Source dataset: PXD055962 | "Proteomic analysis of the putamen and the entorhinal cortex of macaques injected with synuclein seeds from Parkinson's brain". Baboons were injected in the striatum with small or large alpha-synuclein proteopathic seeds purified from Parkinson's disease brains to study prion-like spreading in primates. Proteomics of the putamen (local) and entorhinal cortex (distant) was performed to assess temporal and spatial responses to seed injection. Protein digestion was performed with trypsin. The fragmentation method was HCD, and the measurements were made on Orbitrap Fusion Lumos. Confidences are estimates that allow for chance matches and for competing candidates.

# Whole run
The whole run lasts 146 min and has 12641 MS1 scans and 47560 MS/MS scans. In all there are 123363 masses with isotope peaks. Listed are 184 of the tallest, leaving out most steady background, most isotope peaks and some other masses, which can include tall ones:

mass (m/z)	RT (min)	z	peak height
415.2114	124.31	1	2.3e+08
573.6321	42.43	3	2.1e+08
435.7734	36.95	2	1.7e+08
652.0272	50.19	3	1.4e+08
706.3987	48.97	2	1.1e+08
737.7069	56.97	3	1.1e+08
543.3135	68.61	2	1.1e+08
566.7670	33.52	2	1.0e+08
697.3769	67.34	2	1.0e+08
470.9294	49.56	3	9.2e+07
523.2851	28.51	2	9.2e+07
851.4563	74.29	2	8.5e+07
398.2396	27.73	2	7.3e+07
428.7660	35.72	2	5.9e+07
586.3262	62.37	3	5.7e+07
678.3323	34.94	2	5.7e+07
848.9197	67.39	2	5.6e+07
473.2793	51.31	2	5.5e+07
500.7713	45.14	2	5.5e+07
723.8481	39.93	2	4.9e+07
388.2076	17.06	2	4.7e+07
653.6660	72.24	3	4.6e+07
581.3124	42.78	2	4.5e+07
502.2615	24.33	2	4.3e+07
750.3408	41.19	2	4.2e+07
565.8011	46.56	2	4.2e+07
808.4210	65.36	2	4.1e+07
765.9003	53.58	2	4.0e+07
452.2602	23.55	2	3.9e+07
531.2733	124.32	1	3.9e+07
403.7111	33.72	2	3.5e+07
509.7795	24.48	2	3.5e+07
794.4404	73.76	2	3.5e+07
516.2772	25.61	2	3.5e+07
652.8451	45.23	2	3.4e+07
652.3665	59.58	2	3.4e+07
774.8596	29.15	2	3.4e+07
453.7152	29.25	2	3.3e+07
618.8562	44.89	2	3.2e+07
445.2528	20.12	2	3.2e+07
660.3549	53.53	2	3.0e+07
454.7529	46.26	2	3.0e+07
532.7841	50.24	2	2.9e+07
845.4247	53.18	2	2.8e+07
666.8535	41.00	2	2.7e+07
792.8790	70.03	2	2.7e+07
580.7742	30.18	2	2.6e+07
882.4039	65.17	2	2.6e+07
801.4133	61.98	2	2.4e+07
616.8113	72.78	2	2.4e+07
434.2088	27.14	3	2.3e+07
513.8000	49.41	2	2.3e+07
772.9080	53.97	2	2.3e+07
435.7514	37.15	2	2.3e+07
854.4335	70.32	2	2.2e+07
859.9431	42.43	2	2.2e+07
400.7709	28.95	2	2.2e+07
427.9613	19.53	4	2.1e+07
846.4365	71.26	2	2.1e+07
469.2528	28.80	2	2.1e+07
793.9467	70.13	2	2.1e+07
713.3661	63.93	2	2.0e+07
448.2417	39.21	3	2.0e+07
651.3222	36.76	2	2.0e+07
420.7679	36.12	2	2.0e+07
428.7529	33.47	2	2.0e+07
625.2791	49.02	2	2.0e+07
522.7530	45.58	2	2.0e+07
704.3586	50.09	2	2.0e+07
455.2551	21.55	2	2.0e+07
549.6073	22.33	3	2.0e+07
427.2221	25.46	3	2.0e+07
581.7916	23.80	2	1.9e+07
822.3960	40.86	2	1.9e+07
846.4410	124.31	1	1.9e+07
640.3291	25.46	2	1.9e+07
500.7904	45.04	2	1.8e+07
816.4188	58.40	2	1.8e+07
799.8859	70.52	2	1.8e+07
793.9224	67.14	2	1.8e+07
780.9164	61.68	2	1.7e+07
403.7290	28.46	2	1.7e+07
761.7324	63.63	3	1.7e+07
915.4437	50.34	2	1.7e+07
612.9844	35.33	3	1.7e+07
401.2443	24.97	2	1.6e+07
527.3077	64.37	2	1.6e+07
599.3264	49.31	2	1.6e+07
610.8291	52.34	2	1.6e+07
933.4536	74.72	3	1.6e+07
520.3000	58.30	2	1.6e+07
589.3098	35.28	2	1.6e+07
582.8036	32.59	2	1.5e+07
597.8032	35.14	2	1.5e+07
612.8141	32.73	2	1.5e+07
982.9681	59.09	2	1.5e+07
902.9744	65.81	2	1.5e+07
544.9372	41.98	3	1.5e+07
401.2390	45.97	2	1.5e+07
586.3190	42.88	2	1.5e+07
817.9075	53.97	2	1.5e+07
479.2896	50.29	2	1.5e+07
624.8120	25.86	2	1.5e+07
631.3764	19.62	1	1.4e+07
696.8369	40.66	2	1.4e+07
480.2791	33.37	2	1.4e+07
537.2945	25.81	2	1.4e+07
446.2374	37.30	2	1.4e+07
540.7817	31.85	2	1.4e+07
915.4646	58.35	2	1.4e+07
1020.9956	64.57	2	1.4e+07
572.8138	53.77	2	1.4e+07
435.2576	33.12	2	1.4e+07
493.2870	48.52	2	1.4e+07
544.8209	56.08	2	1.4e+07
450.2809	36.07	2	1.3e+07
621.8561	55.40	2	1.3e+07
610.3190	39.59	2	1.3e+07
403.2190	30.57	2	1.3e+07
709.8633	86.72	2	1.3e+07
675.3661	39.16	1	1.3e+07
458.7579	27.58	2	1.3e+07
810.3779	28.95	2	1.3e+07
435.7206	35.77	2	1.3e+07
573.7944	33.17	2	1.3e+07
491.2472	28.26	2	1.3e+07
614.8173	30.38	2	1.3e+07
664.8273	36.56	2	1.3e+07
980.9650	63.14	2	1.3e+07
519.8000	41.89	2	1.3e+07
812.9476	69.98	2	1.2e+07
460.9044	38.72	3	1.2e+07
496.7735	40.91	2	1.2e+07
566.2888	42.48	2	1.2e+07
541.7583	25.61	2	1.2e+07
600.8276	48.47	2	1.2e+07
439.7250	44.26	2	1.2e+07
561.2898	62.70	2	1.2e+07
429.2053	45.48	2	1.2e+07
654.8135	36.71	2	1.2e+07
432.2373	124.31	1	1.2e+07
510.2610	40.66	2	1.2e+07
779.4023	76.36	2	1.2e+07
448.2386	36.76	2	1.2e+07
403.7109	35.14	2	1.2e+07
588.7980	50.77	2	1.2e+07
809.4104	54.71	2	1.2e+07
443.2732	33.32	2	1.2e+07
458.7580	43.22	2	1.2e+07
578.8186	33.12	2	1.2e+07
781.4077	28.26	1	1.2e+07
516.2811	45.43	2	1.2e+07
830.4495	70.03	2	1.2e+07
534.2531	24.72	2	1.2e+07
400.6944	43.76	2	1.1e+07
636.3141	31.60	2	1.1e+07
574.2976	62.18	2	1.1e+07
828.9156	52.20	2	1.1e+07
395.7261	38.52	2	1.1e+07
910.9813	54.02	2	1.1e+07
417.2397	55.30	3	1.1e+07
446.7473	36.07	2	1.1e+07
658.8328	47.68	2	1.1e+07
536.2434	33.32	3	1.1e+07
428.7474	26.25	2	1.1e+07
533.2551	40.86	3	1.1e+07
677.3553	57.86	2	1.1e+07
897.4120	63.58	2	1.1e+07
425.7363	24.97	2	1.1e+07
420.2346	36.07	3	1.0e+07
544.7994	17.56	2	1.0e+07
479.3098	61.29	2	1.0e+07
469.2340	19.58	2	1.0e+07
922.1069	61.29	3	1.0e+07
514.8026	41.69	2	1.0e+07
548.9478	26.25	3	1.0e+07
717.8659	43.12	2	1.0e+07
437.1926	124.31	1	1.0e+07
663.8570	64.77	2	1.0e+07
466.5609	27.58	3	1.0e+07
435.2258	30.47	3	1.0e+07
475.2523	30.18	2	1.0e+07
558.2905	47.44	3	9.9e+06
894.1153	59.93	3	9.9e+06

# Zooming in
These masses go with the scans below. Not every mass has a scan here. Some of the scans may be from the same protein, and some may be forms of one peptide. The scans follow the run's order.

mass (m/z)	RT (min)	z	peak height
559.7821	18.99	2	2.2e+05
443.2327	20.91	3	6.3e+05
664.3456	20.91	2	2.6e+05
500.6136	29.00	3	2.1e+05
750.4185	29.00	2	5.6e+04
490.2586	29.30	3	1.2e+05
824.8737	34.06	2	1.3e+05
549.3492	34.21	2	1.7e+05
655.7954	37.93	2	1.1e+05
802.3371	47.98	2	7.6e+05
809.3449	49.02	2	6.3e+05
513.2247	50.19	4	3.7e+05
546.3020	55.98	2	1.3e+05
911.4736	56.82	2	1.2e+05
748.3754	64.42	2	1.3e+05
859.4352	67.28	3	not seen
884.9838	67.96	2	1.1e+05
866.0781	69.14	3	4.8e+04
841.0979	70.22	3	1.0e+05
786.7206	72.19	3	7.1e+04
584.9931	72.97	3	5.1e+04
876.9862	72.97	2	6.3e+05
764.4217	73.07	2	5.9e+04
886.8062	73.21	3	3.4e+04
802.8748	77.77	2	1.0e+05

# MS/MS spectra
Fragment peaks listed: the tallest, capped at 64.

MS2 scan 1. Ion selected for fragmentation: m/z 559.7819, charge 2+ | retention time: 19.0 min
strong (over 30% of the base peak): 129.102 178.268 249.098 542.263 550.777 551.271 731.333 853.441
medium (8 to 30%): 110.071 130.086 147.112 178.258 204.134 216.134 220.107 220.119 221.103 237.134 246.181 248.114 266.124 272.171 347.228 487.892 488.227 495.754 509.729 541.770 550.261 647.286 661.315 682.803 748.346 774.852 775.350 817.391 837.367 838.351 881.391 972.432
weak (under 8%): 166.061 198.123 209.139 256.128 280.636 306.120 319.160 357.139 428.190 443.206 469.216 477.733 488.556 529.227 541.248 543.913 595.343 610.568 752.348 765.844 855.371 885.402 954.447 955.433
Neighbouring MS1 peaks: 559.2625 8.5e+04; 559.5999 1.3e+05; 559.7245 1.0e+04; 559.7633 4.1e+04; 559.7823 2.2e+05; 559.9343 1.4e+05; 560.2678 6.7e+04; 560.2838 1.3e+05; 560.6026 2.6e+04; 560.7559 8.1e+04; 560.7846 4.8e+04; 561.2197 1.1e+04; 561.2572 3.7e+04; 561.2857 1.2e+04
Possible sequences: {"QHGSNTFTVK": "99%"}
From: Myc box-dependent-interacting protein 1 (BIN1, A0A096MWR5, Papio anubis)
Ions assigned: 110.071 = immonium H | 129.102 = y1-H2O | 130.086 = y1-NH3 | 147.112 = y1 | 246.181 = y2 | 248.114 = b2-H2O | 249.098 = b2-NH3 | 266.124 = b2 | 306.120 = b3-NH3 | 347.228 = y3 | 428.190 = b8-H2O^2+ | 495.754 = y9^2+ | 550.777 = precursor-H2O^2+ | 551.271 = precursor-NH3^2+ | 595.343 = y5 | 853.441 = y8 | 855.371 = b8-H2O | 954.447 = b9-H2O | 955.433 = b9-NH3

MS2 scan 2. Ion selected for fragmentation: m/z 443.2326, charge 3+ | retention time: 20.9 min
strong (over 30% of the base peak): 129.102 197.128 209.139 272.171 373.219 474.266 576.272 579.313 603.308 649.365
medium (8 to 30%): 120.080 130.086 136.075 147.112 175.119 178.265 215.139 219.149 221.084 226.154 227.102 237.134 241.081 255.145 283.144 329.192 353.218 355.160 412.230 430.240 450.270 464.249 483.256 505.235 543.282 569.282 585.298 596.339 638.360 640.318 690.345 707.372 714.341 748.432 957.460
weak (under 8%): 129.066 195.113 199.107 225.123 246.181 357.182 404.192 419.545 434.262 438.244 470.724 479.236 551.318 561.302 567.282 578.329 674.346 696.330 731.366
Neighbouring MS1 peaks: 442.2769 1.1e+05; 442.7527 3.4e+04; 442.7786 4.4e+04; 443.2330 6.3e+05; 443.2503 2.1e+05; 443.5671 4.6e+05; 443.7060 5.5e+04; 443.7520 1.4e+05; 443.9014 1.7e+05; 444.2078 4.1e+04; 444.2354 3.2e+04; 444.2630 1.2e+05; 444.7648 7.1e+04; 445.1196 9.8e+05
Possible sequences: {"ELKPEQETTPR": "99%"}
From: Erythrocyte membrane protein band 4.1 like 1 (EPB41L1, A0A2I3M5V1, Papio anubis)
Ions assigned: 175.119 = y1 | 199.107 = int. TP | 215.139 = a2 | 225.123 = b2-H2O | 226.154 = int. KP | 227.102 = int. PE | 255.145 = y2-NH3 | 272.171 = y2 | 353.218 = b3-H2O | 355.160 = int. PEQ | 357.182 = y6-H2O^2+ | 373.219 = y3 | 450.270 = b4-H2O | 470.724 = y8-NH3^2+ | 474.266 = y4 | 479.236 = y8^2+ | 483.256 = int. KPEQ | 543.282 = y9^2+ | 579.313 = b5-H2O | 585.298 = y5-H2O | 603.308 = y5 | 707.372 = b6-H2O | 714.341 = y6-NH3 | 731.366 = y6 | 957.460 = y8

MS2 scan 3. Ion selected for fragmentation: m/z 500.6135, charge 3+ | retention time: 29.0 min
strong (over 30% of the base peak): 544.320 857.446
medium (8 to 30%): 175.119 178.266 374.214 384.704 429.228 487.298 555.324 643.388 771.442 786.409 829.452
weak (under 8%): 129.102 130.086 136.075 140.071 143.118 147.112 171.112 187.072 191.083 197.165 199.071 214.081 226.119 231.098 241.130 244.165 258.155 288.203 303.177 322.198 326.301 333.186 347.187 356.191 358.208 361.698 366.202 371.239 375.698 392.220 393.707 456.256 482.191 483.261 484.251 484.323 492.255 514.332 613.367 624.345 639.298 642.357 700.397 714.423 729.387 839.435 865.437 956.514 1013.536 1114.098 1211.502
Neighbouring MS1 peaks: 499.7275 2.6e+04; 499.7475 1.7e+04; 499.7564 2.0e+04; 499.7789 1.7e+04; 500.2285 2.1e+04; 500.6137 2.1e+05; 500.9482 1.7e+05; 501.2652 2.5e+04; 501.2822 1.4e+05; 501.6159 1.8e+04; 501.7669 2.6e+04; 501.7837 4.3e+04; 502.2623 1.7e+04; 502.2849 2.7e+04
Possible sequences: {"TRPTVSSGAVGLAQR": "99%"}
From: Medium-chain specific acyl-CoA dehydrogenase, mitochondrial (ACADM, A0A096MU11, Papio anubis)
Ions assigned: 143.118 = int. AV-CO | 171.112 = int. AV | 175.119 = y1 | 241.130 = b2-NH3 | 258.155 = b2 | 303.177 = y2 | 322.198 = y6^2+ | 356.191 = b7-H2O^2+ | 374.214 = y3 | 384.704 = b8-H2O^2+ | 393.707 = b8^2+ | 429.228 = b9^2+ | 456.256 = b4 | 487.298 = y4 | 544.320 = y5 | 555.324 = b5 | 624.345 = b6-H2O | 642.357 = b6 | 643.388 = y6 | 714.423 = y7 | 729.387 = b7 | 771.442 = y8 | 786.409 = b8 | 829.452 = a9 | 839.435 = b9-H2O | 857.446 = b9 | 956.514 = b10 | 1013.536 = b11

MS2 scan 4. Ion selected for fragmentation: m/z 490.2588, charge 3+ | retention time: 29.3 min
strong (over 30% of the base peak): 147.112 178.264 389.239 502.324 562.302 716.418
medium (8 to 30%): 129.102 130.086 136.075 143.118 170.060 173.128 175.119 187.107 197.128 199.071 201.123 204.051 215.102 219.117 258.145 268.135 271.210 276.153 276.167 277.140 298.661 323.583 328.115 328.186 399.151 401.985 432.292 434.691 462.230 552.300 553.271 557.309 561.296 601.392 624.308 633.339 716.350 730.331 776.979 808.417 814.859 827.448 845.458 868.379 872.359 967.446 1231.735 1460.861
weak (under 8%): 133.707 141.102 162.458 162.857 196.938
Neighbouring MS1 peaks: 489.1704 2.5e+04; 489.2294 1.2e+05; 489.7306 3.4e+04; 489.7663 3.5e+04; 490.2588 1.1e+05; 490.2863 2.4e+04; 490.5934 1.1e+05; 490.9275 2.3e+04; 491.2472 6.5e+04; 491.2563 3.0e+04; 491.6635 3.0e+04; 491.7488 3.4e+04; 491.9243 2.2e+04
Possible sequences: {"KHTDAAEDVLLEK": "99%"}
From: 3-hydroxyisobutyryl-CoA hydrolase (HIBCH, A0A8I5R046, Papio anubis)
Ions assigned: 129.102 = y1-H2O | 130.086 = y1-NH3 | 147.112 = y1 | 258.145 = y2-H2O | 268.135 = b5-H2O^2+ | 276.153 = y2 | 277.140 = b5^2+ | 328.186 = int. DVL | 389.239 = y3 | 434.691 = b8^2+ | 502.324 = y4 | 553.271 = b5 | 601.392 = y5 | 624.308 = b6 | 716.418 = y6 | 827.448 = y7-H2O | 845.458 = y7 | 868.379 = b8 | 967.446 = b9

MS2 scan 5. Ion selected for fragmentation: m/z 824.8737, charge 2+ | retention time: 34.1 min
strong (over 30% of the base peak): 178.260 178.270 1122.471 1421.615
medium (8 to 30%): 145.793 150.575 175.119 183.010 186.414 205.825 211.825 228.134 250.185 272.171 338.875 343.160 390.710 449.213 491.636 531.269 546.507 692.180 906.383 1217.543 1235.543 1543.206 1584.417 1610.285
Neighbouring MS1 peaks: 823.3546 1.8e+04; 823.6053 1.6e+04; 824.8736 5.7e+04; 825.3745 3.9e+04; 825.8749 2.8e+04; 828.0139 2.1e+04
Possible sequences: {"VQGELSESNC[Propionamide]GAMPR": "70%"}
From: Contactin associated protein 1 (CNTNAP1, A0A096P5U7, Papio anubis), if the peptide is right
Ions assigned: 175.119 = y1 | 228.134 = b2 | 272.171 = y2 | 531.269 = y5 | 906.383 = y8 | 1122.471 = y10 | 1217.543 = y11-H2O | 1235.543 = y11 | 1421.615 = y13

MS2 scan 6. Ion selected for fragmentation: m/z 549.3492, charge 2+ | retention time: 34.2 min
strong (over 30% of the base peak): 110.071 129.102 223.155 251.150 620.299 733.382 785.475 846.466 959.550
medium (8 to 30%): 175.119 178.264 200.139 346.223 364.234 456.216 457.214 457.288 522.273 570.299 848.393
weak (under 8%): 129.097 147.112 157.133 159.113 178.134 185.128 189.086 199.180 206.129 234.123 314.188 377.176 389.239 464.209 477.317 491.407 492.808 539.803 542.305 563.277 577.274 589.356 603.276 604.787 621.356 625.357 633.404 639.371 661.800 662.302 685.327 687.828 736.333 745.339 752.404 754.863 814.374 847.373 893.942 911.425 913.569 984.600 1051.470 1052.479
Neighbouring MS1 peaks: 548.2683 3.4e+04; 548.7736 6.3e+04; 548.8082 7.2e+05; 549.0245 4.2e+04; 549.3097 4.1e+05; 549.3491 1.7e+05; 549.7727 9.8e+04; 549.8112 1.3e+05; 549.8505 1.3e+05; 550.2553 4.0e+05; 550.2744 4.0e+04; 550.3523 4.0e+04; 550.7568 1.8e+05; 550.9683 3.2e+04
Possible sequences: {"IAKPVSLLEK": "90%"}
From: Myc box-dependent-interacting protein 1 (BIN1, A0A096MWR5, Papio anubis)
Ions assigned: 129.102 = y1-H2O | 147.112 = y1 | 157.133 = a2 | 185.128 = b2 | 389.239 = y3 | 457.288 = y8^2+ | 492.808 = y9^2+ | 589.356 = y5 | 785.475 = y7 | 913.569 = y8 | 984.600 = y9
Looks chimeric with: HLLIGVSSDR, charge 2, m/z 548.81; its peaks: 175.119 = y1 | 251.150 = b2 | 364.234 = b3 | 377.176 = y3 | 464.209 = y4 | 477.317 = b4 | 563.277 = y5 | 620.299 = y6 | 633.404 = b6 | 733.382 = y7 | 846.466 = y8 | 959.550 = y9

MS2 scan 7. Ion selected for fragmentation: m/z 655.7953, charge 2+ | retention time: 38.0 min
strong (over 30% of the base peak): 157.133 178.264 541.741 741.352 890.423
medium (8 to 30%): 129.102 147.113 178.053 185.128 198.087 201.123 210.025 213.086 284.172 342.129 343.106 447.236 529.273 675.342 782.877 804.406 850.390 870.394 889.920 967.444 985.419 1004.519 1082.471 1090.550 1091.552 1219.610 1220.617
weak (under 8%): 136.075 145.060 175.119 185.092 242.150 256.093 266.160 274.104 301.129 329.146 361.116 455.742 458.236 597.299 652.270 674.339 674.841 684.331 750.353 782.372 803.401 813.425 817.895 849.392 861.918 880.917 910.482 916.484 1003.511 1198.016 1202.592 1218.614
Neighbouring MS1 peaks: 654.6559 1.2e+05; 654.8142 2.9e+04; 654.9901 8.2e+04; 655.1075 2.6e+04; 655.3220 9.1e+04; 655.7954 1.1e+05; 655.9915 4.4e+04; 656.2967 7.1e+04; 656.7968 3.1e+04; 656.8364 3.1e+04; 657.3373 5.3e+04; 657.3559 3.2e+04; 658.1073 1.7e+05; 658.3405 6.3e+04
Possible sequences: {"DLPDEPDAPADR": "99%"}
From: Synaptosomal-associated protein 29 (SNAP29, A0A8I5NPU5, Papio anubis)
Ions assigned: 175.119 = y1 | 201.123 = a2 | 458.236 = y4 | 529.273 = y5 | 541.741 = y10^2+ | 741.352 = y7 | 870.394 = y8 | 985.419 = y9 | 1082.471 = y10
Looks chimeric with: AIGSASEGAQSSLQEVYHK, charge 3, m/z 654.66; its peaks: 147.113 = y1 | 185.128 = b2 | 242.150 = b3 | 284.172 = y2 | 447.236 = y3 | 675.342 = y5 | 803.401 = y6 | 916.484 = y7 | 1090.550 = y9 | 1218.614 = y10

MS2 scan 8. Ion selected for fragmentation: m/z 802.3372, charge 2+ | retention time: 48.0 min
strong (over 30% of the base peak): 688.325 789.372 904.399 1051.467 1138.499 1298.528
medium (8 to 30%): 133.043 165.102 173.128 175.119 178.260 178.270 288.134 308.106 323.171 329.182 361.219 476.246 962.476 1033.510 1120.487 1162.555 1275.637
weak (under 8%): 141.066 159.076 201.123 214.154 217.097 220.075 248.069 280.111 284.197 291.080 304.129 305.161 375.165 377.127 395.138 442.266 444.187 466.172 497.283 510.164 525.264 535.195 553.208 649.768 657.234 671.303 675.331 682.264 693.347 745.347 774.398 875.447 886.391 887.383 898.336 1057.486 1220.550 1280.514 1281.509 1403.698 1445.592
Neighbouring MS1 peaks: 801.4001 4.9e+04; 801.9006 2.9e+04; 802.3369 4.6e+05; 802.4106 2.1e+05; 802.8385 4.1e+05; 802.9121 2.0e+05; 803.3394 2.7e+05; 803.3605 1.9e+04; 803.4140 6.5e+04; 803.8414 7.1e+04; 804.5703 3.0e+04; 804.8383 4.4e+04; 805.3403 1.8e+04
Possible sequences: {"GTFC[Carbamidomethyl]SFDTPDDSVR": "99%"}
From: 4-aminobutyrate aminotransferase, mitochondrial (ABAT, A0A2I3N2G8, Papio anubis)
Ions assigned: 133.043 = immonium C(cam) | 141.066 = b2-H2O | 159.076 = b2 | 175.119 = y1 | 220.075 = int. C[Carbamidomethyl]S-CO | 248.069 = int. C[Carbamidomethyl]S | 280.111 = int. FC[Carbamidomethyl]-CO | 288.134 = b3-H2O | 308.106 = int. FC[Carbamidomethyl] | 361.219 = y3 | 377.127 = int. FC[Carbamidomethyl]S-H2O | 395.138 = int. FC[Carbamidomethyl]S | 444.187 = y8-NH3^2+ | 466.172 = b4 | 476.246 = y4 | 510.164 = int. C[Carbamidomethyl]SFD | 535.195 = b5-H2O | 553.208 = b5 | 649.768 = y11^2+ | 671.303 = y6-NH3 | 682.264 = b6-H2O | 688.325 = y6 | 789.372 = y7 | 886.391 = y8-H2O | 898.336 = b8-H2O | 904.399 = y8 | 1051.467 = y9 | 1120.487 = y10-H2O | 1138.499 = y10 | 1280.514 = y11-H2O | 1281.509 = y11-NH3 | 1298.528 = y11 | 1445.592 = y12
Looks chimeric with: TVQIEASTVEIEER, charge 2, m/z 802.41; its peaks: 201.123 = b2 | 329.182 = b3 | 442.266 = b4 | 675.331 = y5 | 774.398 = y6 | 875.447 = y7 | 962.476 = y8 | 1033.510 = y9 | 1162.555 = y10 | 1275.637 = y11 | 1403.698 = y12

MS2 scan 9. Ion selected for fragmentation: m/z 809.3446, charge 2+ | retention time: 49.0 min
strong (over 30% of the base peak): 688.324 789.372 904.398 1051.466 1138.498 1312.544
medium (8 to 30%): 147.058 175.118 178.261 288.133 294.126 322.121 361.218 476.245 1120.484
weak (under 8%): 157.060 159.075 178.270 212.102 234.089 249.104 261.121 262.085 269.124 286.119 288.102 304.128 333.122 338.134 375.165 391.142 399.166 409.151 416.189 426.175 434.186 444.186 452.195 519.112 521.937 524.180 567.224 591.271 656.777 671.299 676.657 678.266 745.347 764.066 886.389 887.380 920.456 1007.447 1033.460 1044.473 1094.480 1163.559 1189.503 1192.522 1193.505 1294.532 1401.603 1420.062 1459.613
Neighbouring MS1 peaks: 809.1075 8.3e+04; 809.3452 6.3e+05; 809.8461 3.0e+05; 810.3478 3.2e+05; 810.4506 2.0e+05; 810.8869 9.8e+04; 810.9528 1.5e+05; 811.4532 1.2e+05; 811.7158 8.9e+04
Relative to scan 8, the neutral mass is about 14.01 Da heavier. The peaks in common include scan 8's y1, y3, y4, y6, y7, y8, y9 and y10. Shifted by that mass, divided by the ion's charge: that scan's b5 to 567.224, y11 to 1312.544, y11^2+ to 656.777, y12 to 1459.613.
Possible sequences: {"GTFC[Propionamide]SFDTPDDSVR": "75%"}
From: 4-aminobutyrate aminotransferase, mitochondrial (ABAT, A0A2I3N2G8, Papio anubis), if the peptide is right
Ions assigned: 159.075 = b2 | 175.118 = y1 | 234.089 = int. C[Propionamide]S-CO | 262.085 = int. C[Propionamide]S | 288.133 = b3-H2O | 294.126 = int. FC[Propionamide]-CO | 322.121 = int. FC[Propionamide] | 361.218 = y3 | 391.142 = int. FC[Propionamide]S-H2O | 409.151 = int. FC[Propionamide]S | 444.186 = y8-NH3^2+ | 476.245 = y4 | 524.180 = int. C[Propionamide]SFD | 567.224 = b5 | 591.271 = y5 | 656.777 = y11^2+ | 671.299 = y6-NH3 | 688.324 = y6 | 789.372 = y7 | 886.389 = y8-H2O | 887.380 = y8-NH3 | 904.398 = y8 | 1033.460 = y9-H2O | 1051.466 = y9 | 1120.484 = y10-H2O | 1138.498 = y10 | 1294.532 = y11-H2O | 1312.544 = y11 | 1459.613 = y12

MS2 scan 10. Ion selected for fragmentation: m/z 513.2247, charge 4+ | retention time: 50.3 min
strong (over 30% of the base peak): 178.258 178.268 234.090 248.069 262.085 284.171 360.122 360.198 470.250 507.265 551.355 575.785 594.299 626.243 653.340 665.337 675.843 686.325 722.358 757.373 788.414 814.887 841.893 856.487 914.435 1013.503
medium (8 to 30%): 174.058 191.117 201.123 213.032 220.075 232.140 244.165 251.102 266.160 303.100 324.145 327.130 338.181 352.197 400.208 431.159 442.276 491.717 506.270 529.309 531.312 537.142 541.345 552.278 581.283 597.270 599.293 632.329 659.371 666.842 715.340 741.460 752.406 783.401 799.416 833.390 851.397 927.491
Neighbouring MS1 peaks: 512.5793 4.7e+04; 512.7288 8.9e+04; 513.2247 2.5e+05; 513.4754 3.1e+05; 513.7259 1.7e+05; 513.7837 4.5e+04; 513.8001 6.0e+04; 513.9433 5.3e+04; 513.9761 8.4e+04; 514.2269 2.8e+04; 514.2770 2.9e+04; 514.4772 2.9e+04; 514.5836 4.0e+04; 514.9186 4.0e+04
Possible sequences: {"SC[Carbamidomethyl]C[Propionamide]DYSLHVDISEWHK": "90%"}
From: Dihydropyrimidinase-related protein 2 (DPYSL2, A0A096NZ33, Papio anubis)
Ions assigned: 220.075 = a2 | 248.069 = b2 | 266.160 = y2-H2O | 284.171 = y2 | 338.181 = int. SLH | 400.208 = y6^2+ | 470.250 = y3 | 537.142 = b4 | 575.785 = y9^2+ | 581.283 = y4-H2O | 599.293 = y4 | 626.243 = b10^2+ | 632.329 = y10^2+ | 666.842 = y11-H2O^2+ | 675.843 = y11^2+ | 686.325 = y5 | 757.373 = y12^2+ | 799.416 = y6 | 814.887 = y13^2+ | 914.435 = y7 | 1013.503 = y8

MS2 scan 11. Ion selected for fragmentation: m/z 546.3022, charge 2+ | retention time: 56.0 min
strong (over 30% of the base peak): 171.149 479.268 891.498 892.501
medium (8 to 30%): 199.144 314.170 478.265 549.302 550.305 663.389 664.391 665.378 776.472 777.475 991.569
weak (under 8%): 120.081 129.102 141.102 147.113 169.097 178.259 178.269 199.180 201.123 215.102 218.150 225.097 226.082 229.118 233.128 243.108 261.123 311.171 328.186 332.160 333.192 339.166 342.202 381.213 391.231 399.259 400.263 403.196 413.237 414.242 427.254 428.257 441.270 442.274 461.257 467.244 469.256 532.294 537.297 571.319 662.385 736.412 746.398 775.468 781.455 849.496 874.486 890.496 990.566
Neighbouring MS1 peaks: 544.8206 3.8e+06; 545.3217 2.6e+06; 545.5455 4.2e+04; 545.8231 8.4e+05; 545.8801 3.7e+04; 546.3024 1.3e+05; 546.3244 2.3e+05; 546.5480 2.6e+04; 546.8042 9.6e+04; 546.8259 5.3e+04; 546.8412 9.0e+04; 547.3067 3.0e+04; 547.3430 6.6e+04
Possible sequences: {"QNIAPVFFR": "90%"}
From: 3-hydroxyisobutyryl-CoA hydrolase (HIBCH, A0A8I5R046, Papio anubis)
Ions assigned: 120.081 = immonium F | 225.097 = b2-H2O | 226.082 = b2-NH3 | 243.108 = b2 | 333.192 = y5^2+ | 339.166 = b3-NH3 | 469.256 = y3 | 537.297 = precursor-H2O^2+ | 665.378 = y5 | 736.412 = y6 | 849.496 = y7
Looks chimeric with: VVDLLAPYAK, charge 2, m/z 544.82; its peaks: 147.113 = y1 | 199.144 = b2 | 218.150 = y2 | 314.170 = b3 | 381.213 = y3 | 427.254 = b4 | 478.265 = y4 | 549.302 = y5 | 662.385 = y6 | 775.468 = y7 | 890.496 = y8

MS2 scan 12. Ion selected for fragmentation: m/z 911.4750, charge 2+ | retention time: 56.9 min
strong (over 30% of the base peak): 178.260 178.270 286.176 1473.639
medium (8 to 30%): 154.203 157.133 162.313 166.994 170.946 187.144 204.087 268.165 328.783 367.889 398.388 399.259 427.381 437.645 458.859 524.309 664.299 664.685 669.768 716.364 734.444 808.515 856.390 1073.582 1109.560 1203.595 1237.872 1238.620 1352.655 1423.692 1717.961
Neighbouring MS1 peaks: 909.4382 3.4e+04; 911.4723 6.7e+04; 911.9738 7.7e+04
Possible sequences: {"AITIANQ[Deamidated]TNC[Carbamidomethyl]PLYITK": "55%", "AITIAN[Deamidated]QTNC[Carbamidomethyl]PLYITK": "30%", "AITIANQTN[Deamidated]C[Carbamidomethyl]PLYITK": "5%"}
Too few site-determining ions to place the modification firmly.
From: Dihydropyrimidinase-related protein 2 (DPYSL2, A0A096NZ33, Papio anubis)
Ions assigned (best match): 157.133 = a2 | 268.165 = b3-H2O | 286.176 = b3 | 399.259 = b4 | 524.309 = y4 | 734.444 = y6 | 1109.560 = y9 | 1238.620 = y10 | 1352.655 = y11 | 1423.692 = y12

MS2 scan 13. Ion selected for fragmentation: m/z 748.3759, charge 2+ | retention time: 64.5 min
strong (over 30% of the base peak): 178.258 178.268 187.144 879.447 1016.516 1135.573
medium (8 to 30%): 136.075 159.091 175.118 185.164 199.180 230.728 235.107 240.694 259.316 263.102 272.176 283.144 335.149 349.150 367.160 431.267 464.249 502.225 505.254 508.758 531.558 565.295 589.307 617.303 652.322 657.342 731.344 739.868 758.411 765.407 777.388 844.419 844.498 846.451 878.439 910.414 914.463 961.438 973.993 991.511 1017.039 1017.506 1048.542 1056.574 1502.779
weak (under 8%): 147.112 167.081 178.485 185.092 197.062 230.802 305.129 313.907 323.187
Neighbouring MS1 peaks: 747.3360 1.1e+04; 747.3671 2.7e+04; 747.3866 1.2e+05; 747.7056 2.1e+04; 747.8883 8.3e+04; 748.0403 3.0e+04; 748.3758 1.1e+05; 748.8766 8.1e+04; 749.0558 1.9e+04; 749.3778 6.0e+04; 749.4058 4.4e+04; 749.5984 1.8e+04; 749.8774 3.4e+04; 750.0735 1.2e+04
Possible sequences: {"[Gln->pyro-Glu]-QAPSLHNLFAVC[Carbamidomethyl]R": "99%"}
From: Auxilin (DNAJC6, A0A2I3LYB6, Papio anubis)
Ions assigned: 175.118 = y1 | 263.102 = b3-NH3 | 335.149 = y2 | 349.150 = b4-H2O | 367.160 = b4 | 431.267 = int. LFAV | 505.254 = y4 | 508.758 = y8^2+ | 565.295 = y9^2+ | 589.307 = a6 | 617.303 = b6 | 652.322 = y5 | 657.342 = y11^2+ | 731.344 = b7 | 739.868 = precursor-NH3^2+ | 765.407 = y6 | 879.447 = y7 | 1016.516 = y8

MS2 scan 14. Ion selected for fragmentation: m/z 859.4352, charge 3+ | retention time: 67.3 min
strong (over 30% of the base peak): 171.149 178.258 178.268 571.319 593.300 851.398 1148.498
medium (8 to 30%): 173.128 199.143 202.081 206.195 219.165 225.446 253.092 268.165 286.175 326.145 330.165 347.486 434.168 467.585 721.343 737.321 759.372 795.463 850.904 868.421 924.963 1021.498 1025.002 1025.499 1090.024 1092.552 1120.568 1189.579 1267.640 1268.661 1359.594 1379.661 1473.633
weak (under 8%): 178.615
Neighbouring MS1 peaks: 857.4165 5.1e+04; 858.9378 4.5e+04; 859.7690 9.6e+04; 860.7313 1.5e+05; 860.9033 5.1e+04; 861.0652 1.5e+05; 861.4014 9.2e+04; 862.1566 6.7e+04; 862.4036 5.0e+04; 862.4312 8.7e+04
Possible sequences: {"VVSLEAELQDISSQESKDEASLAK": "90%"}
From: Unconventional myosin-XVIIIa (MYO18A, A0A2I3N0S5, Papio anubis)
Ions assigned: 171.149 = a2 | 199.143 = b2 | 268.165 = b3-H2O | 286.175 = b3 | 868.421 = y16^2+ | 924.963 = y17^2+ | 1025.002 = y19^2+ | 1025.499 = y19^2+ isotope | 1189.579 = y22^2+ | 1267.640 = b12-NH3 | 1379.661 = y13

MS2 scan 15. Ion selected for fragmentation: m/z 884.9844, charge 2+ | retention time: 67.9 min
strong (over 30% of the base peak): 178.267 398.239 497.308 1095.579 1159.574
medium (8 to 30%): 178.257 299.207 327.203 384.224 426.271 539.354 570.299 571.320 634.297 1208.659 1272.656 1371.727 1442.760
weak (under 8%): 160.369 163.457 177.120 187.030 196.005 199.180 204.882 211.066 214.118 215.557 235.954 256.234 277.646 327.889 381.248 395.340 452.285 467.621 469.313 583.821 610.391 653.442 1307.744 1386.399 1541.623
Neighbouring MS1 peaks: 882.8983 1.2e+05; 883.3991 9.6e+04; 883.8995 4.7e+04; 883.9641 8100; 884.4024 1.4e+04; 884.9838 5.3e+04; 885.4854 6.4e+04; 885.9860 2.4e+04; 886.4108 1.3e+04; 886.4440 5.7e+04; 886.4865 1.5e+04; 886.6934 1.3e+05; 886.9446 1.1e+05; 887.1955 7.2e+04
Possible sequences: {"AAAIAVLPVTLDTPM[Oxidation]NR": "90%"}
From: Dihydropteridine reductase (QDPR, A0A2I3NDF6, Papio anubis)
Ions assigned: 214.118 = b3 | 299.207 = a4 | 327.203 = b4 | 381.248 = int. AVLP | 398.239 = b5 | 469.313 = a6 | 497.308 = b6 | 570.299 = y5-CH4SO | 610.391 = b7 | 634.297 = y5 | 1095.579 = y10-CH4SO | 1159.574 = y10 | 1208.659 = y11-CH4SO | 1272.656 = y11 | 1371.727 = y12 | 1442.760 = y13

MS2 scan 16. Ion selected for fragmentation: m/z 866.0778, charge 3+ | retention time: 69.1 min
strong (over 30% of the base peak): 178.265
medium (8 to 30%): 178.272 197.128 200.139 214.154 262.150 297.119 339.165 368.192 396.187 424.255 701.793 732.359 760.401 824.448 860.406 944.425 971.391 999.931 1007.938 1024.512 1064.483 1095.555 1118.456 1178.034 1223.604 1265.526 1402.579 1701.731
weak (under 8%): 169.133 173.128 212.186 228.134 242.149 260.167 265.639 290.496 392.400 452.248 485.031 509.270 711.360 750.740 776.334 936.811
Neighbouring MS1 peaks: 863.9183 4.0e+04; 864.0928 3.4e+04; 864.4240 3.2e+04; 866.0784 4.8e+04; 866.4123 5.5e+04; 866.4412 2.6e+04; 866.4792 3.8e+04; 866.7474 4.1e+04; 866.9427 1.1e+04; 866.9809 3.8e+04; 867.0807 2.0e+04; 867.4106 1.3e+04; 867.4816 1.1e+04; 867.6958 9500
Possible sequences: {"QLNIIQNAEAVHFFC[Carbamidomethyl]NYE[Methyl]ESR": "45%", "QLNIIQNAEAVHFFC[Carbamidomethyl]NYEE[Methyl]SR": "45%"}
Too few site-determining ions to place the modification firmly.
From: 4-aminobutyrate aminotransferase, mitochondrial (ABAT, A0A2I3N2G8, Papio anubis)
Ions assigned (best match): 214.154 = a2 | 242.149 = b2 | 262.150 = y2 | 339.165 = b3-NH3 | 452.248 = b4-NH3 | 701.793 = y10^2+ | 860.406 = precursor-NH3^3+ | 971.391 = y7 | 1007.938 = y16^2+ | 1064.483 = y17^2+ | 1118.456 = y8 | 1178.034 = y19^2+ | 1265.526 = y9 | 1402.579 = y10 | 1701.731 = y13

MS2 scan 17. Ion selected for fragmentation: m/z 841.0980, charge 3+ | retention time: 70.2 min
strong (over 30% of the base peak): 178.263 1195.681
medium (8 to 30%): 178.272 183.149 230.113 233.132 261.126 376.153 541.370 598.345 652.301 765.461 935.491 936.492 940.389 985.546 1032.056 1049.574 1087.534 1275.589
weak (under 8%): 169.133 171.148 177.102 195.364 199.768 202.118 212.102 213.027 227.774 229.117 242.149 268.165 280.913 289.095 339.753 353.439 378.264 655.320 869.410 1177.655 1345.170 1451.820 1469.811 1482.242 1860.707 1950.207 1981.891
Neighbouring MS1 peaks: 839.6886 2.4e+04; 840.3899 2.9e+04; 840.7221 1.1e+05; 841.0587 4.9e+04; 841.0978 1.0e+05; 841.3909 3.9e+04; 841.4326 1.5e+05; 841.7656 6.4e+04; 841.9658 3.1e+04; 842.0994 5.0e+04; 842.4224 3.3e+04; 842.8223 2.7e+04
Possible sequences: {"M[Oxidation]LDLYC[Carbamidomethyl]QISSVPIGYSHPALLK": "90%"}
From: 4-aminobutyrate aminotransferase, mitochondrial (ABAT, A0A2I3N2G8, Papio anubis)
Ions assigned: 229.117 = int. LD | 233.132 = a2 | 242.149 = int. QI | 261.126 = b2 | 268.165 = int. PIG | 289.095 = int. C[Carbamidomethyl]Q | 376.153 = b3 | 541.370 = y5 | 598.345 = y11^2+ | 652.301 = b5 | 655.320 = int. PIGYSH | 765.461 = y7 | 935.491 = y17^2+ | 940.389 = b7 | 985.546 = y9 | 1195.681 = y11

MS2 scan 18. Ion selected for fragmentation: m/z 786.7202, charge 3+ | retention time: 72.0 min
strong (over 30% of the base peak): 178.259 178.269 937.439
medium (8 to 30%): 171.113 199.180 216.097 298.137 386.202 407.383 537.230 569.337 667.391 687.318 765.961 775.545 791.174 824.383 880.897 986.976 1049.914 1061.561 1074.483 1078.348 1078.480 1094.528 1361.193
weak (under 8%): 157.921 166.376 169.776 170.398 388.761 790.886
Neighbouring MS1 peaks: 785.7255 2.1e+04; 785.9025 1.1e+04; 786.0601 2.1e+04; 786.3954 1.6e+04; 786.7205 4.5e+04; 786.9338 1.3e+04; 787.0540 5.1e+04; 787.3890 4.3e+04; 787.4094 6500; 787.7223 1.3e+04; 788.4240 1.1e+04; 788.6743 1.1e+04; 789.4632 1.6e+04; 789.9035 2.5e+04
Possible sequences: {"AVSQVLDSLEEIHALTDC[Carbamidomethyl]SE[Methyl]K": "35%"}
From: Peripheral plasma membrane protein CASK (CASK, A0A096N1G2, Papio anubis), if the peptide is right
Ions assigned: 171.113 = b2 | 386.202 = b4 | 537.230 = y4 | 880.897 = y15^2+ | 937.439 = y8 | 986.976 = y17^2+ | 1074.483 = y9 | 1094.528 = y19^2+

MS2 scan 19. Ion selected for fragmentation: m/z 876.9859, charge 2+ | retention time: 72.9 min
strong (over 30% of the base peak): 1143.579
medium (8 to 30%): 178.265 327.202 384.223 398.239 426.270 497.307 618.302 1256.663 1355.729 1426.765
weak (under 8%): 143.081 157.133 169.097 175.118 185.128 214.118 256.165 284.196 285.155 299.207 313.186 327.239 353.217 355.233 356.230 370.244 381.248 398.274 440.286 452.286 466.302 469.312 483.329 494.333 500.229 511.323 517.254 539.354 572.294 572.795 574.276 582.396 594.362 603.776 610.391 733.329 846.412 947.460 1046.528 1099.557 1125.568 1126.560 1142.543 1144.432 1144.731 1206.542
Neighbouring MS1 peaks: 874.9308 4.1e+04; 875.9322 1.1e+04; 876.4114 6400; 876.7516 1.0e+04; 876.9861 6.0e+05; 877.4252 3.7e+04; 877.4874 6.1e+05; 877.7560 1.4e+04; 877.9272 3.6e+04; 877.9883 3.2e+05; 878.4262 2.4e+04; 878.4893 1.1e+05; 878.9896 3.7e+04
Against scan 15, this peptide measures about 16.00 Da lighter. The peaks in common include scan 15's b3, b4, b5, b6 and b7. Moved by the same mass: scan 15's y5 to 618.302, y10 to 1143.579, y11 to 1256.663, y12 to 1355.729, y13 to 1426.765.
Possible sequences: {"AAAIAVLPVTLDTPMNR": "99%"}
From: Dihydropteridine reductase (QDPR, A0A2I3NDF6, Papio anubis)
Ions assigned: 143.081 = b2 | 157.133 = int. AI-CO | 175.118 = y1 | 185.128 = int. AI | 214.118 = b3 | 256.165 = int. AAI | 284.196 = int. IAV | 299.207 = a4 | 327.202 = b4 | 355.233 = int. AIAV | 370.244 = a5 | 381.248 = int. AVLP | 398.239 = b5 | 469.312 = a6 | 497.307 = b6 | 500.229 = y4-NH3 | 517.254 = y4 | 572.294 = y10^2+ | 572.795 = y10^2+ isotope | 582.396 = a7 | 610.391 = b7 | 618.302 = y5 | 733.329 = y6 | 846.412 = y7 | 947.460 = y8 | 1046.528 = y9 | 1125.568 = y10-H2O | 1126.560 = y10-NH3 | 1143.579 = y10 | 1256.663 = y11 | 1355.729 = y12 | 1426.765 = y13

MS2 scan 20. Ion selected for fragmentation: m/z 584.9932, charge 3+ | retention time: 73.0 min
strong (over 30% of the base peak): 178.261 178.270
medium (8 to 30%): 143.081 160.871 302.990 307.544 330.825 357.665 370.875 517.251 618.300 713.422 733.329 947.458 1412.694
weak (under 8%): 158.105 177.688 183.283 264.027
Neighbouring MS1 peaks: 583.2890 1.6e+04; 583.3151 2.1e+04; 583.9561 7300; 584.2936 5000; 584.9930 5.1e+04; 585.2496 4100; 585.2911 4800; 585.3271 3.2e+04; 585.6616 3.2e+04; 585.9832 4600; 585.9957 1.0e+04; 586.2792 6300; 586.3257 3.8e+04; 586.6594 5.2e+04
Same neutral mass as scan 19, in a different charge state and at about the same time. Recurring here: scan 19's b2, y4, y5, y6 and y8.
Possible sequences: {"AAAIAVLPVTLDTPMNR": "90%"}
From: Dihydropteridine reductase (QDPR, A0A2I3NDF6, Papio anubis)
Ions assigned: 143.081 = b2 | 517.251 = y4 | 618.300 = y5 | 733.329 = y6 | 947.458 = y8

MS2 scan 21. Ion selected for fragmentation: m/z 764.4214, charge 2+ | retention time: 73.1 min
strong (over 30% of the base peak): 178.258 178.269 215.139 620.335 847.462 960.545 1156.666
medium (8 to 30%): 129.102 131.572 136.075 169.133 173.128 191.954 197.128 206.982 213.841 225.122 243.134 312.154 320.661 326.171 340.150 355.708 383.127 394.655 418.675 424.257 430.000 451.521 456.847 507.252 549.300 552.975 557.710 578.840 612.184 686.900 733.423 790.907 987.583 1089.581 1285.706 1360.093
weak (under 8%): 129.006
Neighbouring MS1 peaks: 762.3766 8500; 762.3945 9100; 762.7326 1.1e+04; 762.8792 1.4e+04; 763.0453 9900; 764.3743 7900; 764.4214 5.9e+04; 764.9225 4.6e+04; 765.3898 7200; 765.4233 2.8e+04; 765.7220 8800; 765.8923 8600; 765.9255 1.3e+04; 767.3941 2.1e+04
Possible sequences: {"EIEPVLNLLTSGSR": "99%"}
From: Nitric oxide synthase 1 (NOS1, A0A096N287, Papio anubis)
Ions assigned: 169.133 = int. PV-CO | 197.128 = int. PV | 215.139 = a2 | 225.122 = b2-H2O | 243.134 = b2 | 326.171 = int. EPV | 424.257 = int. PVLN | 507.252 = y5 | 578.840 = y11^2+ | 620.335 = y6 | 733.423 = y7 | 847.462 = y8 | 960.545 = y9 | 1156.666 = y11 | 1285.706 = y12

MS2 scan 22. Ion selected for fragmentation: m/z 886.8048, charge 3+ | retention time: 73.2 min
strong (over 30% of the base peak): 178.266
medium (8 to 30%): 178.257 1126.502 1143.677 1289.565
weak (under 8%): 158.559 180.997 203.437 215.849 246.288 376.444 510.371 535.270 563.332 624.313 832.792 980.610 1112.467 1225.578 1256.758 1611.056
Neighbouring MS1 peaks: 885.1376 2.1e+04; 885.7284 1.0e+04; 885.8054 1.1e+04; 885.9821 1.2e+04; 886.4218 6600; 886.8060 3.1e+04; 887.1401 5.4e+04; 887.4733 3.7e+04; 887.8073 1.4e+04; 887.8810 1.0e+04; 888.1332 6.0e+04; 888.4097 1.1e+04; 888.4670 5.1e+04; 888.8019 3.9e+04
Possible sequences: {"GLSLLKPLGTYILYGSSNM[Oxidation]VTGETK": "90%"}
From: Vesicle amine transport 1 like (VAT1L, A0A096NH62, Papio anubis)
Ions assigned: 535.270 = y5 | 563.332 = b11-H2O^2+ | 980.610 = b10 | 1126.502 = y11 | 1143.677 = b11 | 1256.758 = b12 | 1289.565 = y12

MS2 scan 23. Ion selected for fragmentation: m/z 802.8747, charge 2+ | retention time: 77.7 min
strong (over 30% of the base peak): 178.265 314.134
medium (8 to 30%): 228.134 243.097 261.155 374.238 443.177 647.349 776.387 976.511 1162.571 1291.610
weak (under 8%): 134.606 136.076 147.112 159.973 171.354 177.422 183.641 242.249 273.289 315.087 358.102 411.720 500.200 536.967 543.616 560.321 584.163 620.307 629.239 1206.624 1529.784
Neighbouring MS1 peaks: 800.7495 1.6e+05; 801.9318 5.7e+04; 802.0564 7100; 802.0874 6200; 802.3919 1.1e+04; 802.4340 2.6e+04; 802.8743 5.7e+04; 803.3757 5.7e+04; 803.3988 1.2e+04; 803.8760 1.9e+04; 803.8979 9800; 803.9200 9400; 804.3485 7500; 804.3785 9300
Possible sequences: {"[Acetyl]-AEAEGESLESWLNK": "99%"}
From: Golgi associated, gamma adaptin ear containing, ARF binding protein 3 (GGA3, A0A2I3MIM4, Papio anubis)
Ions assigned: 147.112 = y1 | 228.134 = int. LN | 243.097 = b2 | 261.155 = y2 | 314.134 = b3 | 374.238 = y3 | 443.177 = b4 | 500.200 = b5 | 560.321 = y4 | 629.239 = b6 | 647.349 = y5 | 776.387 = y6 | 976.511 = y8 | 1162.571 = y10 | 1291.610 = y11

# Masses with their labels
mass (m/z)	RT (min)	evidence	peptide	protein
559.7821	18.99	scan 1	QHGSNTFTVK	BIN1
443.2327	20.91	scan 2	ELKPEQETTPR	EPB41L1
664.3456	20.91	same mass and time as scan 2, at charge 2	ELKPEQETTPR	EPB41L1
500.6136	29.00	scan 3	TRPTVSSGAVGLAQR	ACADM
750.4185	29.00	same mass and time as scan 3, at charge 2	TRPTVSSGAVGLAQR	ACADM
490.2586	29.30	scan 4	KHTDAAEDVLLEK	HIBCH
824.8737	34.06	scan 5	VQGELSESNC[Propionamide]GAMPR (uncertain)	CNTNAP1, if the peptide is right
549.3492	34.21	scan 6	IAKPVSLLEK	BIN1
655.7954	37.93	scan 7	DLPDEPDAPADR	SNAP29
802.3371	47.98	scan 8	GTFC[Carbamidomethyl]SFDTPDDSVR	ABAT
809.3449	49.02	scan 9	GTFC[Propionamide]SFDTPDDSVR (uncertain)	ABAT, if the peptide is right
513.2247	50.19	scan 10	SC[Carbamidomethyl]C[Propionamide]DYSLHVDISEWHK	DPYSL2
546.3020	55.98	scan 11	QNIAPVFFR	HIBCH
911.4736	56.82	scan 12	AITIANQ[Deamidated]TNC[Carbamidomethyl]PLYITK (site uncertain)	DPYSL2
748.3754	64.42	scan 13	[Gln->pyro-Glu]-QAPSLHNLFAVC[Carbamidomethyl]R	DNAJC6
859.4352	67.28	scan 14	VVSLEAELQDISSQESKDEASLAK	MYO18A
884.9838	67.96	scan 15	AAAIAVLPVTLDTPM[Oxidation]NR	QDPR
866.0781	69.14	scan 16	QLNIIQNAEAVHFFC[Carbamidomethyl]NYE[Methyl]ESR (site uncertain)	ABAT
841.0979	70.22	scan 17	M[Oxidation]LDLYC[Carbamidomethyl]QISSVPIGYSHPALLK	ABAT
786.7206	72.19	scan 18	AVSQVLDSLEEIHALTDC[Carbamidomethyl]SE[Methyl]K (only a guess)	CASK, if the peptide is right
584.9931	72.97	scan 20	AAAIAVLPVTLDTPMNR	QDPR
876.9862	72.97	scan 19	AAAIAVLPVTLDTPMNR	QDPR
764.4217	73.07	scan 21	EIEPVLNLLTSGSR	NOS1
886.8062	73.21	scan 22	GLSLLKPLGTYILYGSSNM[Oxidation]VTGETK	VAT1L
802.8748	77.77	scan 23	[Acetyl]-AEAEGESLESWLNK	GGA3

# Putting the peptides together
- Scans 1 and 6: 2 peptides of Myc box-dependent-interacting protein 1 (BIN1, A0A096MWR5, Papio anubis). These scans cover residues 171-180 and 273-282 of its 608 residues.
- Scans 4 and 11: 2 peptides of 3-hydroxyisobutyryl-CoA hydrolase (HIBCH, A0A8I5R046, Papio anubis). These scans cover residues 30-42 and 111-119 of its 386 residues.
- Scans 8, 16 and 17: 3 peptides of 4-aminobutyrate aminotransferase, mitochondrial (ABAT, A0A2I3N2G8, Papio anubis). These scans cover residues 61-81, 93-114 and 437-450 of its 516 residues. Scan 9 may belong here too.
- Scans 10 and 12: 2 peptides of Dihydropyrimidinase-related protein 2 (DPYSL2, A0A096NZ33, Papio anubis). These scans cover residues 236-251 and 344-359 of its 677 residues.